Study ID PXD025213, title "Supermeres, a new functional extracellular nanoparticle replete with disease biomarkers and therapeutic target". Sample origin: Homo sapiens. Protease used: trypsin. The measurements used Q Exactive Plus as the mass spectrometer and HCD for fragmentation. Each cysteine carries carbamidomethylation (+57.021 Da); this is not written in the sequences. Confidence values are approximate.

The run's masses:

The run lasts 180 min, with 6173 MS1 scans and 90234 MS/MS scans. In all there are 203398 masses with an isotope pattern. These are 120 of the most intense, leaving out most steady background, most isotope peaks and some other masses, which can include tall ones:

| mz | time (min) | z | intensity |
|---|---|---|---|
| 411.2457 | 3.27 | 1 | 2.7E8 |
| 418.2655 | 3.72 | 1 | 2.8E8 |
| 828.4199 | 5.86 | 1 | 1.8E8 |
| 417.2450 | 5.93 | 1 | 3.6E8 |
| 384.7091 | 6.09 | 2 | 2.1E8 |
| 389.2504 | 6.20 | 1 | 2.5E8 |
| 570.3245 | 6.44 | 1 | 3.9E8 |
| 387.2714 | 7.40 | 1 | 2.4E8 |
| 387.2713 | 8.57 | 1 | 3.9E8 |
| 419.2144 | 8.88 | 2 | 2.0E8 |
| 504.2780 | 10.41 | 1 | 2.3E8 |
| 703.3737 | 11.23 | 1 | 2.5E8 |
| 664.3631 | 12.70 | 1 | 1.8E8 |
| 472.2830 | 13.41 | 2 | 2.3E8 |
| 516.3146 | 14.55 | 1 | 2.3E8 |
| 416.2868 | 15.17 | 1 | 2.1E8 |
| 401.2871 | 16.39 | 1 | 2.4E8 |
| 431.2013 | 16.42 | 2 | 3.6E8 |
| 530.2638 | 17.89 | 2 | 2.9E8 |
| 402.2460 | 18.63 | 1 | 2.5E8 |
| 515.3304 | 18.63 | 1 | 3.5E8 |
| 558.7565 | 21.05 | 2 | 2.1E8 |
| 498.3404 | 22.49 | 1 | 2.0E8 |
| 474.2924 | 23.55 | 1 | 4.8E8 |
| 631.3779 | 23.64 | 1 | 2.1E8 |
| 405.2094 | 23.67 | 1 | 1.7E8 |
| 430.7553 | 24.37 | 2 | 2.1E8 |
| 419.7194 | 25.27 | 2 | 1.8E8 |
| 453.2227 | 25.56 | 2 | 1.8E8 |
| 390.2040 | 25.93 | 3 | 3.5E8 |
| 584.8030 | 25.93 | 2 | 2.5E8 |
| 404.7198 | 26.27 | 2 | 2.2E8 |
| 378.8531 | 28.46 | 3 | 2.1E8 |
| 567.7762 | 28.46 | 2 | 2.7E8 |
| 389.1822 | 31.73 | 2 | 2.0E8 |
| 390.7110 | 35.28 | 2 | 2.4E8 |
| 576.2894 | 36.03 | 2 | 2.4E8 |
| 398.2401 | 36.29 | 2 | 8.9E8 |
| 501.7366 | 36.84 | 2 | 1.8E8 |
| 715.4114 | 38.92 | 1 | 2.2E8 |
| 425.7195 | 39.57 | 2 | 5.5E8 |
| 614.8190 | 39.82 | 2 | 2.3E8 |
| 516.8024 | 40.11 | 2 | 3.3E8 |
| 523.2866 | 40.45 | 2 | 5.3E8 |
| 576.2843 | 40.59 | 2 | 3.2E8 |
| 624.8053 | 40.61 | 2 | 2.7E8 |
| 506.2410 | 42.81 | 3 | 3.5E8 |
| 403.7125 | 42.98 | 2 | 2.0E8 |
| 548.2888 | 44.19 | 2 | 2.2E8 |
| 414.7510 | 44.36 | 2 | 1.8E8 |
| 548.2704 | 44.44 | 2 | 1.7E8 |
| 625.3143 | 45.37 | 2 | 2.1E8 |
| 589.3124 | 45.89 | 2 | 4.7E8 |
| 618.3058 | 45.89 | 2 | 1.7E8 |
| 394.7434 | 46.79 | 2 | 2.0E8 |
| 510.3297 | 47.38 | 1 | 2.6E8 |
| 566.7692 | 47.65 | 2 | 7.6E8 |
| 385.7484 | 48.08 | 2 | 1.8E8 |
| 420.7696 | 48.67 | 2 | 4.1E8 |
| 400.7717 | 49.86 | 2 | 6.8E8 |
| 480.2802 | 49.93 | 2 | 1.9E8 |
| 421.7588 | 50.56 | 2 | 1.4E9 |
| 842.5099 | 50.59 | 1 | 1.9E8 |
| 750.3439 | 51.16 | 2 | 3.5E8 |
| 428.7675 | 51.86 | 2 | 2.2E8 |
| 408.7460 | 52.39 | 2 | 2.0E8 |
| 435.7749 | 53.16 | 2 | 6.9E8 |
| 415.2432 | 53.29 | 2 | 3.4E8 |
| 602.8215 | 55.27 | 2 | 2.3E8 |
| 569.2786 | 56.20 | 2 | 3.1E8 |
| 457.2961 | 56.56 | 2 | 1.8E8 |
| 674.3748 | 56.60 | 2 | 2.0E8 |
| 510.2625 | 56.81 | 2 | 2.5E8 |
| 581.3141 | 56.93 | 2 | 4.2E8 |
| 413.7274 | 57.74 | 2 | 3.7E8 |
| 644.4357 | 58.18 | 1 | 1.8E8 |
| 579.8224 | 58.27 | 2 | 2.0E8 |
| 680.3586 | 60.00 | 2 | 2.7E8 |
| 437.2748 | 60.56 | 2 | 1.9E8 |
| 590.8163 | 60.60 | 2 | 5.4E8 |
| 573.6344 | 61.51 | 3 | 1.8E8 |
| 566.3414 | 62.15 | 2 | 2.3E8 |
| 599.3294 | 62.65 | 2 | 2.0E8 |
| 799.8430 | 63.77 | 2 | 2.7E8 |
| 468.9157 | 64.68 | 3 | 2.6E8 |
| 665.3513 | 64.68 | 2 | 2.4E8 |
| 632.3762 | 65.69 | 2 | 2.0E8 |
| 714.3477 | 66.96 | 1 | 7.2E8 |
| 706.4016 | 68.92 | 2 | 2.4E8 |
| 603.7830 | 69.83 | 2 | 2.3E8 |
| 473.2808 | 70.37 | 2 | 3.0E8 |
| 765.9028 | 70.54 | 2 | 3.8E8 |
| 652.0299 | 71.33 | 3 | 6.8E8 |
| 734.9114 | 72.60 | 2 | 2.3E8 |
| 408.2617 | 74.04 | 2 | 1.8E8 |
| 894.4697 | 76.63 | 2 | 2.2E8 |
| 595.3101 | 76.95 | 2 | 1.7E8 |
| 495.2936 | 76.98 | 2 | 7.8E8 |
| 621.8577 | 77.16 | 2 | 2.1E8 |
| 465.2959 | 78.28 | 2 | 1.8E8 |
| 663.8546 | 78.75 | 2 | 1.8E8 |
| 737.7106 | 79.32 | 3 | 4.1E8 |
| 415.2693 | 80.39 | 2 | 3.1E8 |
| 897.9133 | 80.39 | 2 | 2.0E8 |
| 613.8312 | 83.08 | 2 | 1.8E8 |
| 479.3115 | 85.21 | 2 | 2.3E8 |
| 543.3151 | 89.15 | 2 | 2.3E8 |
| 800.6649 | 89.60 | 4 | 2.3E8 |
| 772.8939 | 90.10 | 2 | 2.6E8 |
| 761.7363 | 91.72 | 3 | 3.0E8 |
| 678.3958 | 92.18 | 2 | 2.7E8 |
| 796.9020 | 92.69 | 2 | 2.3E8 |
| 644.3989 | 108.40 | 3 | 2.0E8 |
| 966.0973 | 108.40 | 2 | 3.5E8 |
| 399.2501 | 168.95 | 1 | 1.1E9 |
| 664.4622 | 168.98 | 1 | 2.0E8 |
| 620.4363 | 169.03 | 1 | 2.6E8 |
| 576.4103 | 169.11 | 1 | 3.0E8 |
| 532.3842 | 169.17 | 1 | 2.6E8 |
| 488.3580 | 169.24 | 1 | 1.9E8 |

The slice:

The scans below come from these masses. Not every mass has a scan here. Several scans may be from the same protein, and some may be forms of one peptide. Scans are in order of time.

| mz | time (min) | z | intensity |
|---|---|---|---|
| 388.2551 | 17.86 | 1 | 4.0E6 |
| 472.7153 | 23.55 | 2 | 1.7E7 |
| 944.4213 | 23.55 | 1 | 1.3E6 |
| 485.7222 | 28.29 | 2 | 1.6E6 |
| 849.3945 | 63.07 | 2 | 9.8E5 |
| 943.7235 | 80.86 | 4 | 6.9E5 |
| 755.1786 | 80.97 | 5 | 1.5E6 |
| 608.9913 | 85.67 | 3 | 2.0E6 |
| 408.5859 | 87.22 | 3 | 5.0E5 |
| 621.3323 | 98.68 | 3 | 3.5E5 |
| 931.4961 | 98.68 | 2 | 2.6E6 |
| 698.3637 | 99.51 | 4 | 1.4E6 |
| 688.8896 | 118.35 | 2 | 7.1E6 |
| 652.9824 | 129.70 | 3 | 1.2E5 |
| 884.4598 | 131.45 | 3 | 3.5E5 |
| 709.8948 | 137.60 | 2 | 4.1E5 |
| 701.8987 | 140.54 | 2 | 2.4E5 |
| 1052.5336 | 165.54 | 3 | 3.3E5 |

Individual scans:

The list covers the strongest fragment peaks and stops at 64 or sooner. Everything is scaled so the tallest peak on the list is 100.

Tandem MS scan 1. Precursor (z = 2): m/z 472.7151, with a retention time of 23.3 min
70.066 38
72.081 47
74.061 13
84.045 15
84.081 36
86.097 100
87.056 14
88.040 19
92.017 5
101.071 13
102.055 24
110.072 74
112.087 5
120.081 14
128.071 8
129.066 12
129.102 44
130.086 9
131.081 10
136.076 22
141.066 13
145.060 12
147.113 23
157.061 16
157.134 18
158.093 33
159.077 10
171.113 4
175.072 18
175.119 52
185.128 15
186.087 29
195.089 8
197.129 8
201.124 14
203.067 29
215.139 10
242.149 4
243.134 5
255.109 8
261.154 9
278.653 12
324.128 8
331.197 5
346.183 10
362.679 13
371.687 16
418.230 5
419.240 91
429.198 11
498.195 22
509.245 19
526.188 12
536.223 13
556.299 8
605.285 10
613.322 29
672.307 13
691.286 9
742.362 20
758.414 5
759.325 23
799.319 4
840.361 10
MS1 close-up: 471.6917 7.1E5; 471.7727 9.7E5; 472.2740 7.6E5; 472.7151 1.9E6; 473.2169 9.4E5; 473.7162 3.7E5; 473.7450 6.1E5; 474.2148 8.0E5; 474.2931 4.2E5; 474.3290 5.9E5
Ranked matches: {"SDEGHPFR": "99%"}
Identified fragments: 70.066 -> imm. P | 84.045 -> imm. E-H2O | 88.040 -> imm. D | 102.055 -> imm. E | 110.072 -> imm. H | 112.087 -> imm. R-NH3 | 120.081 -> imm. F | 158.093 -> y1-NH3+ | 175.072 -> a2+ | 175.119 -> y1+ | 203.067 -> b2+ | 278.653 -> y4++ | 324.128 -> int EGH | 362.679 -> y6-H2O++ | 371.687 -> y6++ | 419.240 -> y3+ | 429.198 -> y7++ | 498.195 -> a5+ | 526.188 -> b5+ | 556.299 -> y4+ | 613.322 -> y5+ | 742.362 -> y6+ | 840.361 -> y7-NH3+

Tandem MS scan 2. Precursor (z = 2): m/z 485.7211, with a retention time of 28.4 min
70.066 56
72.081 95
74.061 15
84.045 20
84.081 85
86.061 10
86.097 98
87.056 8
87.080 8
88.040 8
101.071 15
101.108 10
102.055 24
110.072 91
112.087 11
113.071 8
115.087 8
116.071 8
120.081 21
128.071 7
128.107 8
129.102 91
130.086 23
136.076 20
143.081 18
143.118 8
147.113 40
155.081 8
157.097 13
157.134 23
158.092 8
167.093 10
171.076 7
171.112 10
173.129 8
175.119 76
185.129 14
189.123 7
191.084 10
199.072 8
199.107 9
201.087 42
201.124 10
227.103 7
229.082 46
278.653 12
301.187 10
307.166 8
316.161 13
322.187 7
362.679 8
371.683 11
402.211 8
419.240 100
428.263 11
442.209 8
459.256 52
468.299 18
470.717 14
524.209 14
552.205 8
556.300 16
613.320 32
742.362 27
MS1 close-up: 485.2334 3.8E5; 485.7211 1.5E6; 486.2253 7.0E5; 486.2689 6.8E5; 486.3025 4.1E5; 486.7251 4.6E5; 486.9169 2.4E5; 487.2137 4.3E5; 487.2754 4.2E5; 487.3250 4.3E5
Relative to scan 1, the neutral mass is about 26.01 Da heavier. The peaks in common include that scan's y1+, y3+, y4+, y4++, y5+, y6+ and y6++. Shifted by that mass: scan 1's b2+ to 229.082, b5+ to 552.205.
Ranked matches: {"[Delta:H(2)C(2)]-SDEGHPFR": "70%"}
Identified fragments: 70.066 -> imm. P | 84.045 -> imm. E-H2O | 86.061 -> a1+ | 88.040 -> imm. D | 102.055 -> imm. E | 110.072 -> imm. H | 112.087 -> imm. R-NH3 | 120.081 -> imm. F | 158.092 -> y1-NH3+ | 175.119 -> y1+ | 201.087 -> a2+ | 229.082 -> b2+ | 278.653 -> y4++ | 307.166 -> y5++ | 322.187 -> y2+ | 362.679 -> y6-H2O++ | 371.683 -> y6++ | 402.211 -> y3-NH3+ | 419.240 -> y3+ | 524.209 -> a5+ | 552.205 -> b5+ | 556.300 -> y4+ | 613.320 -> y5+ | 742.362 -> y6+

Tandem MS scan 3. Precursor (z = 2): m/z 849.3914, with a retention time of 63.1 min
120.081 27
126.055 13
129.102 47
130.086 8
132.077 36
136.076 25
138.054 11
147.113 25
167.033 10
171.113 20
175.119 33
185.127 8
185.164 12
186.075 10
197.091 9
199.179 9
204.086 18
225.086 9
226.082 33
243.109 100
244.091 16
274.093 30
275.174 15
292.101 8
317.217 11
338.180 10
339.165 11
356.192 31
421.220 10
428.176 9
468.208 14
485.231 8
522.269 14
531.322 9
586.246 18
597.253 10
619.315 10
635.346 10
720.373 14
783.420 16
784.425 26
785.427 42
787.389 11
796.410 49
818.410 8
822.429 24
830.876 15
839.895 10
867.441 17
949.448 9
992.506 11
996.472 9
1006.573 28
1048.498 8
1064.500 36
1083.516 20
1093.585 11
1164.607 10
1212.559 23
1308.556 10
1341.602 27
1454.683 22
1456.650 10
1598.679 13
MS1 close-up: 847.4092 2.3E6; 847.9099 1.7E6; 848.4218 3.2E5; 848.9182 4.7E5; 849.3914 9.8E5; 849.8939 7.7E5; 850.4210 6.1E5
Ranked matches: {"NQLEESEFTCAAAVK as its M+1 isotope": "90%"}
Identified fragments: 120.081 -> imm. F | 129.102 -> y1-H2O+ | 130.086 -> y1-NH3+ | 147.113 -> y1+ | 226.082 -> b2-NH3+ | 243.109 -> b2+ | 317.217 -> y3+ | 338.180 -> b3-H2O+ | 339.165 -> b3-NH3+ | 356.192 -> b3+ | 468.208 -> b4-NH3+ | 485.231 -> b4+ | 597.253 -> b5-NH3+ | 720.373 -> y7+ | 839.895 -> parent-H2O++ | 867.441 -> y8+ | 1083.516 -> y10+ | 1212.559 -> y11+ | 1341.602 -> y12+ | 1454.683 -> y13+

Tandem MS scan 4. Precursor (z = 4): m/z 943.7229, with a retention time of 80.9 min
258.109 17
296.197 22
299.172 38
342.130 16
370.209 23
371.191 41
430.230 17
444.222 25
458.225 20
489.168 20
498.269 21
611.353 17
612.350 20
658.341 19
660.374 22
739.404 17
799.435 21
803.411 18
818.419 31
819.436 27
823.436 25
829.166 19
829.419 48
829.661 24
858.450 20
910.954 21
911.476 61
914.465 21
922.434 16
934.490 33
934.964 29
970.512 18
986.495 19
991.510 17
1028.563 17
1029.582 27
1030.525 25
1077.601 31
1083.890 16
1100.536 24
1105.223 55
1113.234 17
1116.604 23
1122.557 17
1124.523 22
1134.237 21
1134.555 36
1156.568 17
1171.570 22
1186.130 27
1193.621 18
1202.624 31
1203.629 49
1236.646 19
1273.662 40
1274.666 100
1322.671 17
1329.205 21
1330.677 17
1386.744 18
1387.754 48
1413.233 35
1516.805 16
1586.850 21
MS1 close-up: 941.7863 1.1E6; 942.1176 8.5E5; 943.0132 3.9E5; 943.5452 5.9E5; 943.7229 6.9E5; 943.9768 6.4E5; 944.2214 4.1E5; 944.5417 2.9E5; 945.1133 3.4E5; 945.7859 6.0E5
Ranked matches: {"LQESPEDM[Oxidation]PAGQTPHTVILFAHNDLVDKVQPGDR as its M+1 isotope": "85%"}
Identified fragments: 342.130 -> int PED | 371.191 -> b3+ | 430.230 -> a4+ | 444.222 -> y4+ | 458.225 -> b4+ | 489.168 -> int PEDM[Oxidation] | 498.269 -> y9-H2O++ | 799.435 -> y7+ | 914.465 -> y8+ | 991.510 -> y27+++ | 1105.223 -> y30+++ | 1134.237 -> y31+++ | 1186.130 -> y21++ | 1236.646 -> y22++ | 1329.205 -> y24++ | 1413.233 -> y26++

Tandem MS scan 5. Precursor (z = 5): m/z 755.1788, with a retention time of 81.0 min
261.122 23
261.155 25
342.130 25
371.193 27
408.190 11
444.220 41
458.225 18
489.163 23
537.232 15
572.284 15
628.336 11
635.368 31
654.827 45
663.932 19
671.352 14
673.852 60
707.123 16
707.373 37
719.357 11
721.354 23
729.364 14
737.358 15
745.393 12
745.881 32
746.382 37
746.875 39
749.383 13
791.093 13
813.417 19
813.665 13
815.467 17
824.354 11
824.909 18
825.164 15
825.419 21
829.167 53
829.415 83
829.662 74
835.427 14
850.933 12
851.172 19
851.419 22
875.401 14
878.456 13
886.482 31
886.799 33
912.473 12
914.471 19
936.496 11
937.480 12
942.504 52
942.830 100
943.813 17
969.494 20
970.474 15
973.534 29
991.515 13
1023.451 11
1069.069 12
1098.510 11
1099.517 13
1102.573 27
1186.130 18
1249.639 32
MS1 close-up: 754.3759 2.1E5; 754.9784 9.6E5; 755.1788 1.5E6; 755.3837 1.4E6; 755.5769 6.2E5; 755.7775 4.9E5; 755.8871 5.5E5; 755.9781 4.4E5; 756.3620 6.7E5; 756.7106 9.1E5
Ranked matches: {"LQESPEDM[Oxidation]PAGQTPHTVILFAHNDLVDKVQPGDR as its M+1 isotope": "85%"}
Identified fragments: 342.130 -> int PED | 371.193 -> b3+ | 444.220 -> y4+ | 458.225 -> b4+ | 489.163 -> int PEDM[Oxidation] | 572.284 -> y5+ | 671.352 -> y6+ | 746.875 -> y13++ | 791.093 -> y21+++ | 886.482 -> y24+++ | 912.473 -> y16++ | 914.471 -> y8+ | 942.504 -> y26+++ | 942.830 -> y26+++ iso1 | 991.515 -> y27+++ | 1069.069 -> y19++ | 1186.130 -> y21++

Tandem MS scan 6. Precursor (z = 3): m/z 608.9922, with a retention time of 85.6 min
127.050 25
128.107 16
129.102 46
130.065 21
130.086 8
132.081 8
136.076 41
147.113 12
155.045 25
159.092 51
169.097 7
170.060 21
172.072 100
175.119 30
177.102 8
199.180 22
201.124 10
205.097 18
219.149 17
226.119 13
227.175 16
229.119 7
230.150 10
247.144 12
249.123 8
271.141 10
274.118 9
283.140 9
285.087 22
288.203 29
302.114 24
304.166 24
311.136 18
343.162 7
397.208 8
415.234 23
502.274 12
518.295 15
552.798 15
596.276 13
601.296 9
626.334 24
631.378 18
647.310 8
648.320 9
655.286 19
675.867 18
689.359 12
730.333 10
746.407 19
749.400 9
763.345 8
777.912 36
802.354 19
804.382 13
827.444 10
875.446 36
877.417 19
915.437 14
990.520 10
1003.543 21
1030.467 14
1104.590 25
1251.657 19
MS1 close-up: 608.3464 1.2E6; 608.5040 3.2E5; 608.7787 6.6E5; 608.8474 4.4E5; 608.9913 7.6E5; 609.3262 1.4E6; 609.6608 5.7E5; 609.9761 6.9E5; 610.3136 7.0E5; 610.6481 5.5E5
Ranked matches: {"GNVGFVFTKEDLTEIR": "99%"}
Identified fragments: 155.045 -> b2-NH3+ | 172.072 -> b2+ | 175.119 -> y1+ | 177.102 -> int GF-CO | 201.124 -> int DL-CO | 205.097 -> int GF | 219.149 -> int FV-CO | 229.119 -> int DL | 230.150 -> int TK | 247.144 -> int FV | 249.123 -> int FT | 271.141 -> b3+ | 288.203 -> y2+ | 304.166 -> int VGF | 311.136 -> b4-NH3+ | 502.274 -> y8++ | 518.295 -> y4+ | 552.798 -> y9++ | 626.334 -> y10++ | 631.378 -> y5+ | 675.867 -> y11++ | 746.407 -> y6+ | 749.400 -> y12++ | 777.912 -> y13++ | 827.444 -> y14++ | 875.446 -> y7+ | 1003.543 -> y8+ | 1104.590 -> y9+ | 1251.657 -> y10+

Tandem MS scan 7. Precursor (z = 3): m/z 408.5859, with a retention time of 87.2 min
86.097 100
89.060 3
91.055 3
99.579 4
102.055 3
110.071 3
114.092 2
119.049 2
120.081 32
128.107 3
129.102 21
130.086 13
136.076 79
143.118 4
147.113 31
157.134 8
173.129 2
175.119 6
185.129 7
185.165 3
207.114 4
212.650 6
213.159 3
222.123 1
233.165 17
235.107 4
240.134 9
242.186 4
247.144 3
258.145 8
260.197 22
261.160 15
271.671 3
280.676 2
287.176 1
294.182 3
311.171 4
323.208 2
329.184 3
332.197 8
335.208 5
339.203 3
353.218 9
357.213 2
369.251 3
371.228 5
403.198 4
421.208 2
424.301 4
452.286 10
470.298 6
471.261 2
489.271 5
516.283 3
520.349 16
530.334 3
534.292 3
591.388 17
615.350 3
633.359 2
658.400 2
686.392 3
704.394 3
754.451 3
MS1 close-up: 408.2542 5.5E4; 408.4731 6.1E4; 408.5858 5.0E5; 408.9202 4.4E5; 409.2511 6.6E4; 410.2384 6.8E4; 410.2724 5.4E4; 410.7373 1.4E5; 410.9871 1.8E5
Ranked matches: {"EKLVYAIFLK": "99%"}
Identified fragments: 86.097 -> imm. L/I | 102.055 -> a1+ | 120.081 -> imm. F | 129.102 -> y1-H2O+ | 130.086 -> y1-NH3+ | 136.076 -> imm. Y | 147.113 -> y1+ | 157.134 -> int AI-CO | 185.129 -> int AI | 185.165 -> int LV-CO | 207.114 -> int YA-CO | 213.159 -> int LV | 233.165 -> int IF-CO | 235.107 -> int YA | 240.134 -> b2-H2O+ | 242.186 -> y2-H2O+ | 258.145 -> b2+ | 260.197 -> y2+ | 261.160 -> int IF | 332.197 -> int AIF | 353.218 -> b3-H2O+ | 371.228 -> b3+ | 452.286 -> b4-H2O+ | 470.298 -> b4+ | 520.349 -> y4+ | 591.388 -> y5+ | 615.350 -> b5-H2O+ | 633.359 -> b5+ | 686.392 -> b6-H2O+ | 704.394 -> b6+ | 754.451 -> y6+

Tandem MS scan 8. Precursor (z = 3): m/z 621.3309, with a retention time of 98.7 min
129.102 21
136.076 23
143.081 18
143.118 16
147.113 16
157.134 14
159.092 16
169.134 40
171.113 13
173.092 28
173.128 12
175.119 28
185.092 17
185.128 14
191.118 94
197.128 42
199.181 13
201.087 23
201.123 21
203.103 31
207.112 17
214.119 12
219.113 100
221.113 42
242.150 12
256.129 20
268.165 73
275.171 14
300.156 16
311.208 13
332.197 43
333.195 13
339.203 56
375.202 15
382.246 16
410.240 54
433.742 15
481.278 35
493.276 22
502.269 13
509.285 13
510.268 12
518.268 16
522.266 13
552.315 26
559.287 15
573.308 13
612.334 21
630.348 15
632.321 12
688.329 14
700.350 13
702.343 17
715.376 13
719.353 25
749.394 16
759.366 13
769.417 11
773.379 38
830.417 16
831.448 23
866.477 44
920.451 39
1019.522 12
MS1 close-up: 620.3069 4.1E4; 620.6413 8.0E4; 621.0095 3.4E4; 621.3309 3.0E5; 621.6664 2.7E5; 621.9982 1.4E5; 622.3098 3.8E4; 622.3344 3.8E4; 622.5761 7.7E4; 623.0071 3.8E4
Ranked matches: {"AFLADPSAFVAAAPVAAATT": "90%"}
Identified fragments: 191.118 -> a2+ | 203.103 -> y2-H2O+ | 214.119 -> int AAA | 219.113 -> b2+ | 221.113 -> y2+ | 242.150 -> int VAA | 256.129 -> int PSA | 268.165 -> int APV | 300.156 -> int LAD | 332.197 -> b3+ | 339.203 -> int AAPV | 410.240 -> int PVAAA | 502.269 -> int PSAFV | 518.268 -> b5+ | 612.334 -> y7-H2O+ | 630.348 -> y7+ | 702.343 -> b7+ | 773.379 -> b8+ | 920.451 -> b9+ | 1019.522 -> b10+

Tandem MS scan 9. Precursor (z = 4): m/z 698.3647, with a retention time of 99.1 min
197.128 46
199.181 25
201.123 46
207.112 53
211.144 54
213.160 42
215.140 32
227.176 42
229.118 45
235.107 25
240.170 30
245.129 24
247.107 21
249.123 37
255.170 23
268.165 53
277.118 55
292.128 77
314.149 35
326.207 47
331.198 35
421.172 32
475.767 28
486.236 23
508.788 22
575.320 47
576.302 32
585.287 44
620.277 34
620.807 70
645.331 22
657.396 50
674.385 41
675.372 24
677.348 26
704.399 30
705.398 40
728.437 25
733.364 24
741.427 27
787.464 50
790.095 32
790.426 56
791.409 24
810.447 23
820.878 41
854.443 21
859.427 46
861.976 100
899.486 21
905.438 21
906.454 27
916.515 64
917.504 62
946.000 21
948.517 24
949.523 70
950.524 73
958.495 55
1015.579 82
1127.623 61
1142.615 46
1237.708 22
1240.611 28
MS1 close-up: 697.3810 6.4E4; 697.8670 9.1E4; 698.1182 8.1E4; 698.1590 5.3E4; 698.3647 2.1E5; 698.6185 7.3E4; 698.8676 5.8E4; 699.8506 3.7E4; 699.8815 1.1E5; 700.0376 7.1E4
Ranked matches: no confident match
Seems to contain ions of: SGFEPASLKEEVGEEAIVELVENGKK (4+), giving 292.128 -> b3+ | 421.172 -> b4+ | 674.385 -> y6+ | 787.464 -> y7+ | 916.515 -> y8+ | 1015.579 -> y9+

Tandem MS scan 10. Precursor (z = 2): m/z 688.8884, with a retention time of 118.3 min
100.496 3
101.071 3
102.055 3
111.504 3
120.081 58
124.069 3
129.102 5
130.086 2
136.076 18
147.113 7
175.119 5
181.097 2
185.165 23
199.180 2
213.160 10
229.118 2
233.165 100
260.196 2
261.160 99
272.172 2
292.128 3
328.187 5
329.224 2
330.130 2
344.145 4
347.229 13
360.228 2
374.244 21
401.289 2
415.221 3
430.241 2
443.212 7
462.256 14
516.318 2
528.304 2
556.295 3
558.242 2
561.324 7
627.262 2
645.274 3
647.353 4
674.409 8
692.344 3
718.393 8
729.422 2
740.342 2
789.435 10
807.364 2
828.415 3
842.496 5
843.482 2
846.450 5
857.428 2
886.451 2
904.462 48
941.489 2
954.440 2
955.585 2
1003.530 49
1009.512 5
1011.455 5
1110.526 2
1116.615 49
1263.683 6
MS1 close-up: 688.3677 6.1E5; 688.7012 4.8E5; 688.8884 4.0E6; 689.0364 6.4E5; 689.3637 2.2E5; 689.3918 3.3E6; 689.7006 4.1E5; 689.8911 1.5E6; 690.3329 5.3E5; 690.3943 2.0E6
Ranked matches: {"LFLVDDLVDSLK": "99%"}
Identified fragments: 120.081 -> imm. F | 129.102 -> y1-H2O+ | 130.086 -> y1-NH3+ | 147.113 -> y1+ | 185.165 -> int LV-CO | 213.160 -> int LV | 229.118 -> int DL | 233.165 -> a2+ | 260.196 -> y2+ | 261.160 -> b2+ | 328.187 -> int LVD | 330.130 -> int VDD | 344.145 -> int DDL | 347.229 -> y3+ | 360.228 -> int FLV | 374.244 -> b3+ | 415.221 -> int LVDS | 443.212 -> int LVDD | 462.256 -> y4+ | 561.324 -> y5+ | 674.409 -> y6+ | 789.435 -> y7+ | 886.451 -> y8-H2O+ | 904.462 -> y8+ | 1003.530 -> y9+ | 1116.615 -> y10+ | 1263.683 -> y11+

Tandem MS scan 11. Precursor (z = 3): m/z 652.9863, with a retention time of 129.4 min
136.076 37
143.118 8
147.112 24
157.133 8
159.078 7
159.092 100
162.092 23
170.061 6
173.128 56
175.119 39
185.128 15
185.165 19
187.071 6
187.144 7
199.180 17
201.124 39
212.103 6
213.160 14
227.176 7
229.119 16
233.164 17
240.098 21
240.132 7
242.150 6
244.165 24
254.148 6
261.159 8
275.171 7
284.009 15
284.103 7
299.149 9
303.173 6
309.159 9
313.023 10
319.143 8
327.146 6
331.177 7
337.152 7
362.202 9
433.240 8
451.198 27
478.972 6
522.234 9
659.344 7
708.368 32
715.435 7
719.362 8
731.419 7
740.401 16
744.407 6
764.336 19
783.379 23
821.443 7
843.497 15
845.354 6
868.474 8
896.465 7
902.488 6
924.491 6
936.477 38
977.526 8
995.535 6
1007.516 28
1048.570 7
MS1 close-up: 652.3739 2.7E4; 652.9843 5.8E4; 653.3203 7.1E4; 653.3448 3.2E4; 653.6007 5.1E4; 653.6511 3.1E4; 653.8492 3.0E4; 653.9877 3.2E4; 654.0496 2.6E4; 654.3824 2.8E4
Ranked matches: {"[Acetyl]-FFNANQWADIFQASGAK": "85%"}
Identified fragments: 147.112 -> y1+ | 159.078 -> int AS | 159.092 -> imm. W | 162.092 -> a1+ | 187.071 -> int AD | 201.124 -> y2-NH3+ | 229.119 -> int DI | 233.164 -> int IF-CO | 261.159 -> int IF | 275.171 -> y3+ | 309.159 -> a2+ | 319.143 -> b2-H2O+ | 337.152 -> b2+ | 362.202 -> y4+ | 433.240 -> y5+ | 451.198 -> b3+ | 522.234 -> b4+ | 708.368 -> y7+ | 764.336 -> b6+ | 821.443 -> y8+ | 936.477 -> y9+ | 1007.516 -> y10+

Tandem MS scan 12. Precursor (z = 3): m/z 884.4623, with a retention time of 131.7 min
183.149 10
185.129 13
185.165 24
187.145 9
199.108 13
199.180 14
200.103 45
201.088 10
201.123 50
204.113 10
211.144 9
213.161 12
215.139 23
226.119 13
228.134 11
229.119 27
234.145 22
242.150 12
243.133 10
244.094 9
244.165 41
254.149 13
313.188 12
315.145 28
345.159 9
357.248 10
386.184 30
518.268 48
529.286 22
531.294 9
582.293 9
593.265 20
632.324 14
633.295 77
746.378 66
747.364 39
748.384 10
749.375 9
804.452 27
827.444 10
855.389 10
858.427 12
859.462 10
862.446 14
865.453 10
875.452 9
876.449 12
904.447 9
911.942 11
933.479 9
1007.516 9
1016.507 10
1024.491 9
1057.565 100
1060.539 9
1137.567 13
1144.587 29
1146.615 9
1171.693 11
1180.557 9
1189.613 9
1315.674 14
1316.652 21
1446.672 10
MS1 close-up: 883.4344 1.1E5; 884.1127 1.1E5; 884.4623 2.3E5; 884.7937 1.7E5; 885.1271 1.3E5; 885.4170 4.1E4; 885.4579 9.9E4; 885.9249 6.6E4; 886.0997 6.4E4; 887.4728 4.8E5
Ranked matches: {"WQALYTLLEAFGNSPTIIN[Deamidated]GNATR": "90%"}
Identified fragments: 313.188 -> int QAL | 315.145 -> b2+ | 386.184 -> b3+ | 518.268 -> y5+ | 529.286 -> y10++ | 633.295 -> y6+ | 746.378 -> y7+ | 859.462 -> y8+ | 876.449 -> b7+ | 1057.565 -> y10+ | 1144.587 -> y11+ | 1189.613 -> b10+ | 1315.674 -> y13+

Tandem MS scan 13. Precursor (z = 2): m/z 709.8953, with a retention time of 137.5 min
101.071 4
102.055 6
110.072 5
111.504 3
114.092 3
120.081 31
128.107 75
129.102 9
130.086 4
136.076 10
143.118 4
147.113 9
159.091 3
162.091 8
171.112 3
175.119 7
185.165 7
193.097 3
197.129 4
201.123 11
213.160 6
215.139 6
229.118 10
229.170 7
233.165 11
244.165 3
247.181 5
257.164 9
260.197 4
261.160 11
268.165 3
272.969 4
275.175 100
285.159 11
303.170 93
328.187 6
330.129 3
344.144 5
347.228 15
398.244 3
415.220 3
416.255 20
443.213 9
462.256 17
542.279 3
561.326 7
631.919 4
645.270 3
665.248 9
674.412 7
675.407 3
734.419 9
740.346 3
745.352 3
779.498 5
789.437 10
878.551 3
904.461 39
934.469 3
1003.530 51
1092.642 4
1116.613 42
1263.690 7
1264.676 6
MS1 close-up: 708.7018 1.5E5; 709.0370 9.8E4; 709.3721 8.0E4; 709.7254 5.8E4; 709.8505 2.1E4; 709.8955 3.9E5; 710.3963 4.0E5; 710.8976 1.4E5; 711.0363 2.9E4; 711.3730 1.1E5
Relative to scan 10, this peptide measures about 42.01 Da heavier. Shared peaks include that scan's y4+, y5+, y6+, y7+, y8+, y9+, y10+ and y11+. Shifted by that mass: that scan's b2+ to 303.170, b3+ to 416.255.
Ranked matches: {"[Acetyl]-LFLVDDLVDSLK": "65%"}
Identified fragments: 120.081 -> imm. F | 128.107 -> a1+ | 129.102 -> y1-H2O+ | 130.086 -> y1-NH3+ | 147.113 -> y1+ | 185.165 -> int LV-CO | 201.123 -> int SL | 213.160 -> int LV | 229.118 -> int DL | 233.165 -> int FL-CO | 260.197 -> y2+ | 261.160 -> int FL | 275.175 -> a2+ | 285.159 -> b2-H2O+ | 303.170 -> b2+ | 328.187 -> int LVD | 330.129 -> int VDD | 344.144 -> int DDL | 347.228 -> y3+ | 398.244 -> b3-H2O+ | 415.220 -> int LVDS | 416.255 -> b3+ | 443.213 -> int LVDD | 462.256 -> y4+ | 561.326 -> y5+ | 674.412 -> y6+ | 789.437 -> y7+ | 904.461 -> y8+ | 1003.530 -> y9+ | 1116.613 -> y10+ | 1263.690 -> y11+

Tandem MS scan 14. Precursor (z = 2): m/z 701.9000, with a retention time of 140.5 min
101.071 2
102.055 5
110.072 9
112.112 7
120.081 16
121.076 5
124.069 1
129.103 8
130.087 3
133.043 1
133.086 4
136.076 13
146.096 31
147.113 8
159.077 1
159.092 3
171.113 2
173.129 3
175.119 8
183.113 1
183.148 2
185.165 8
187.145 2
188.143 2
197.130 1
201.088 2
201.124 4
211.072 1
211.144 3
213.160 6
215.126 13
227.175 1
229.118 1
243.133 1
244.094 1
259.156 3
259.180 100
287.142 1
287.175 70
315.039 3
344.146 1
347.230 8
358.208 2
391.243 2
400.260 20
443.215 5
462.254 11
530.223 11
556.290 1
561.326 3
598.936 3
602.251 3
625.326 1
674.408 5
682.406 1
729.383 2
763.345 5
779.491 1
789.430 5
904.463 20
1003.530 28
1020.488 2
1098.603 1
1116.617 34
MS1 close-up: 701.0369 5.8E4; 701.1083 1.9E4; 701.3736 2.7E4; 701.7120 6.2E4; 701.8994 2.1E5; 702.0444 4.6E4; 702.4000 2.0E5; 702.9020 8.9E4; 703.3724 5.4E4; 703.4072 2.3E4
Relative to scan 10, this peptide measures about 26.02 Da heavier. Recurring here: that scan's y3+, y4+, y5+, y6+, y7+, y8+, y9+ and y10+. Moved by the same mass: scan 10's b2+ to 287.175, b3+ to 400.260.
Ranked matches: {"[Delta:H(2)C(2)]-LFLVDDLVDSLK": "80%"}
Identified fragments: 112.112 -> a1+ | 120.081 -> imm. F | 129.103 -> y1-H2O+ | 130.087 -> y1-NH3+ | 147.113 -> y1+ | 173.129 -> int SL-CO | 183.113 -> int SL-H2O | 185.165 -> int LV-CO | 201.124 -> int SL | 213.160 -> int LV | 229.118 -> int DL | 259.180 -> a2+ | 287.175 -> b2+ | 344.146 -> int DDL | 347.230 -> y3+ | 400.260 -> b3+ | 443.215 -> int LVDD | 462.254 -> y4+ | 561.326 -> y5+ | 674.408 -> y6+ | 729.383 -> b6+ | 789.430 -> y7+ | 904.463 -> y8+ | 1003.530 -> y9+ | 1098.603 -> y10-H2O+ | 1116.617 -> y10+

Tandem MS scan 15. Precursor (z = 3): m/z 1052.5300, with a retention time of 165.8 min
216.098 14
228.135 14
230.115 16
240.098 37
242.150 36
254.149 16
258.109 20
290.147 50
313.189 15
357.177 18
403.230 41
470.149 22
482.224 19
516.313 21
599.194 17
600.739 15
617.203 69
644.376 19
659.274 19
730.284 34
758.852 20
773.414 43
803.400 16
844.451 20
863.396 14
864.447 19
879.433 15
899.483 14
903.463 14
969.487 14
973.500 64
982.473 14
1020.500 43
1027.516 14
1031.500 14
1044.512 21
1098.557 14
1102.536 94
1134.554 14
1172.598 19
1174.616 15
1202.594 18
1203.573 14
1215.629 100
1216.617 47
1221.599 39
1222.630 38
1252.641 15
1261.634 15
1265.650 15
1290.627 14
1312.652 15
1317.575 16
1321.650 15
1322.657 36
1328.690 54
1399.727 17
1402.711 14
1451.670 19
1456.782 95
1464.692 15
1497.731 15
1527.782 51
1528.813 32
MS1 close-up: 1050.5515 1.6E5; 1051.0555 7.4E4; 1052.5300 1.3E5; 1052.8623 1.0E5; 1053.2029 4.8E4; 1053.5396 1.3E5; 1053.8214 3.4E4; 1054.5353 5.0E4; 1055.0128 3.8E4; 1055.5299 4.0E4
Ranked matches: {"[Acetyl]-SQDDEIGDGTTGVVVLAGALLEEAEQLLDR": "75%"}
Identified fragments: 230.115 -> a2+ | 240.098 -> b2-H2O+ | 242.150 -> int QL | 258.109 -> b2+ | 290.147 -> y2+ | 313.189 -> int LAGA | 403.230 -> y3+ | 470.149 -> b4-H2O+ | 516.313 -> y4+ | 599.194 -> b5-H2O+ | 617.203 -> b5+ | 644.376 -> y5+ | 730.284 -> b6+ | 773.414 -> y6+ | 844.451 -> y7+ | 973.500 -> y8+ | 1102.536 -> y9+ | 1215.629 -> y10+ | 1328.690 -> y11+ | 1399.727 -> y12+ | 1456.782 -> y13+ | 1527.782 -> y14+

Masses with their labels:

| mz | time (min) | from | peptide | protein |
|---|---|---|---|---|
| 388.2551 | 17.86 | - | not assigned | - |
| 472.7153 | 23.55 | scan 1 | SDEGHPFR | RTN4 |
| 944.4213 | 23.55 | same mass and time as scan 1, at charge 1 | SDEGHPFR | RTN4 |
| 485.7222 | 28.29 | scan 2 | [Delta:H(2)C(2)]-SDEGHPFR (uncertain) | RTN4, if the peptide is right |
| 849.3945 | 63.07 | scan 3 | NQLEESEFTCAAAVK as its M+1 isotope | MYO18A |
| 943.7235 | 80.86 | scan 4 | LQESPEDM[Oxidation]PAGQTPHTVILFAHNDLVDKVQPGDR as its M+1 isotope | MCM4 |
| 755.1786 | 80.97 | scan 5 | LQESPEDM[Oxidation]PAGQTPHTVILFAHNDLVDKVQPGDR as its M+1 isotope | MCM4 |
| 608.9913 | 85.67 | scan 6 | GNVGFVFTKEDLTEIR | RPLP0 (or a close relative) |
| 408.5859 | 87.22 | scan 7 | EKLVYAIFLK | FUCA2 |
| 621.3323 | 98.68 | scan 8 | AFLADPSAFVAAAPVAAATT | RPLP0 |
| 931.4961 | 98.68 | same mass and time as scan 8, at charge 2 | AFLADPSAFVAAAPVAAATT | RPLP0 |
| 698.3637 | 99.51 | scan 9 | not assigned | - |
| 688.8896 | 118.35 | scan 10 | LFLVDDLVDSLK | RTN4 |
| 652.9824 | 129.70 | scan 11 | [Acetyl]-FFNANQWADIFQASGAK | FUCA2 |
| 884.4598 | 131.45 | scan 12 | WQALYTLLEAFGNSPTIIN[Deamidated]GNATR | MYO18A |
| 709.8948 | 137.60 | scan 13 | [Acetyl]-LFLVDDLVDSLK (uncertain) | RTN4, if the peptide is right |
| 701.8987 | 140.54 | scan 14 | [Delta:H(2)C(2)]-LFLVDDLVDSLK (uncertain) | RTN4, if the peptide is right |
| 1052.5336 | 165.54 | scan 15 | [Acetyl]-SQDDEIGDGTTGVVVLAGALLEEAEQLLDR (uncertain) | CCT5, if the peptide is right |

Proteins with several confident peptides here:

- Scans 1 and 10: 2 peptides of Reticulon-4 (RTN4, Q9NQC3). These scans cover residues 1067-1074 and 1109-1120 of its 1192 residues. Scans 2, 13 and 14 may belong here too.
- Scans 3 and 12: 2 peptides of Unconventional myosin-XVIIIa (MYO18A, Q92614). These scans cover residues 532-555 and 1690-1704 of its 2054 residues.
- Scans 6 and 8: 2 peptides of Large ribosomal subunit protein uL10 (RPLP0, P05388). These scans cover residues 84-99 and 267-286 of its 317 residues. 1 of the peptides could also come from a close relative.
- Scans 7 and 11: 2 peptides of Plasma alpha-L-fucosidase (FUCA2, Q9BTY2). These scans cover residues 111-127 and 392-401 of its 467 residues.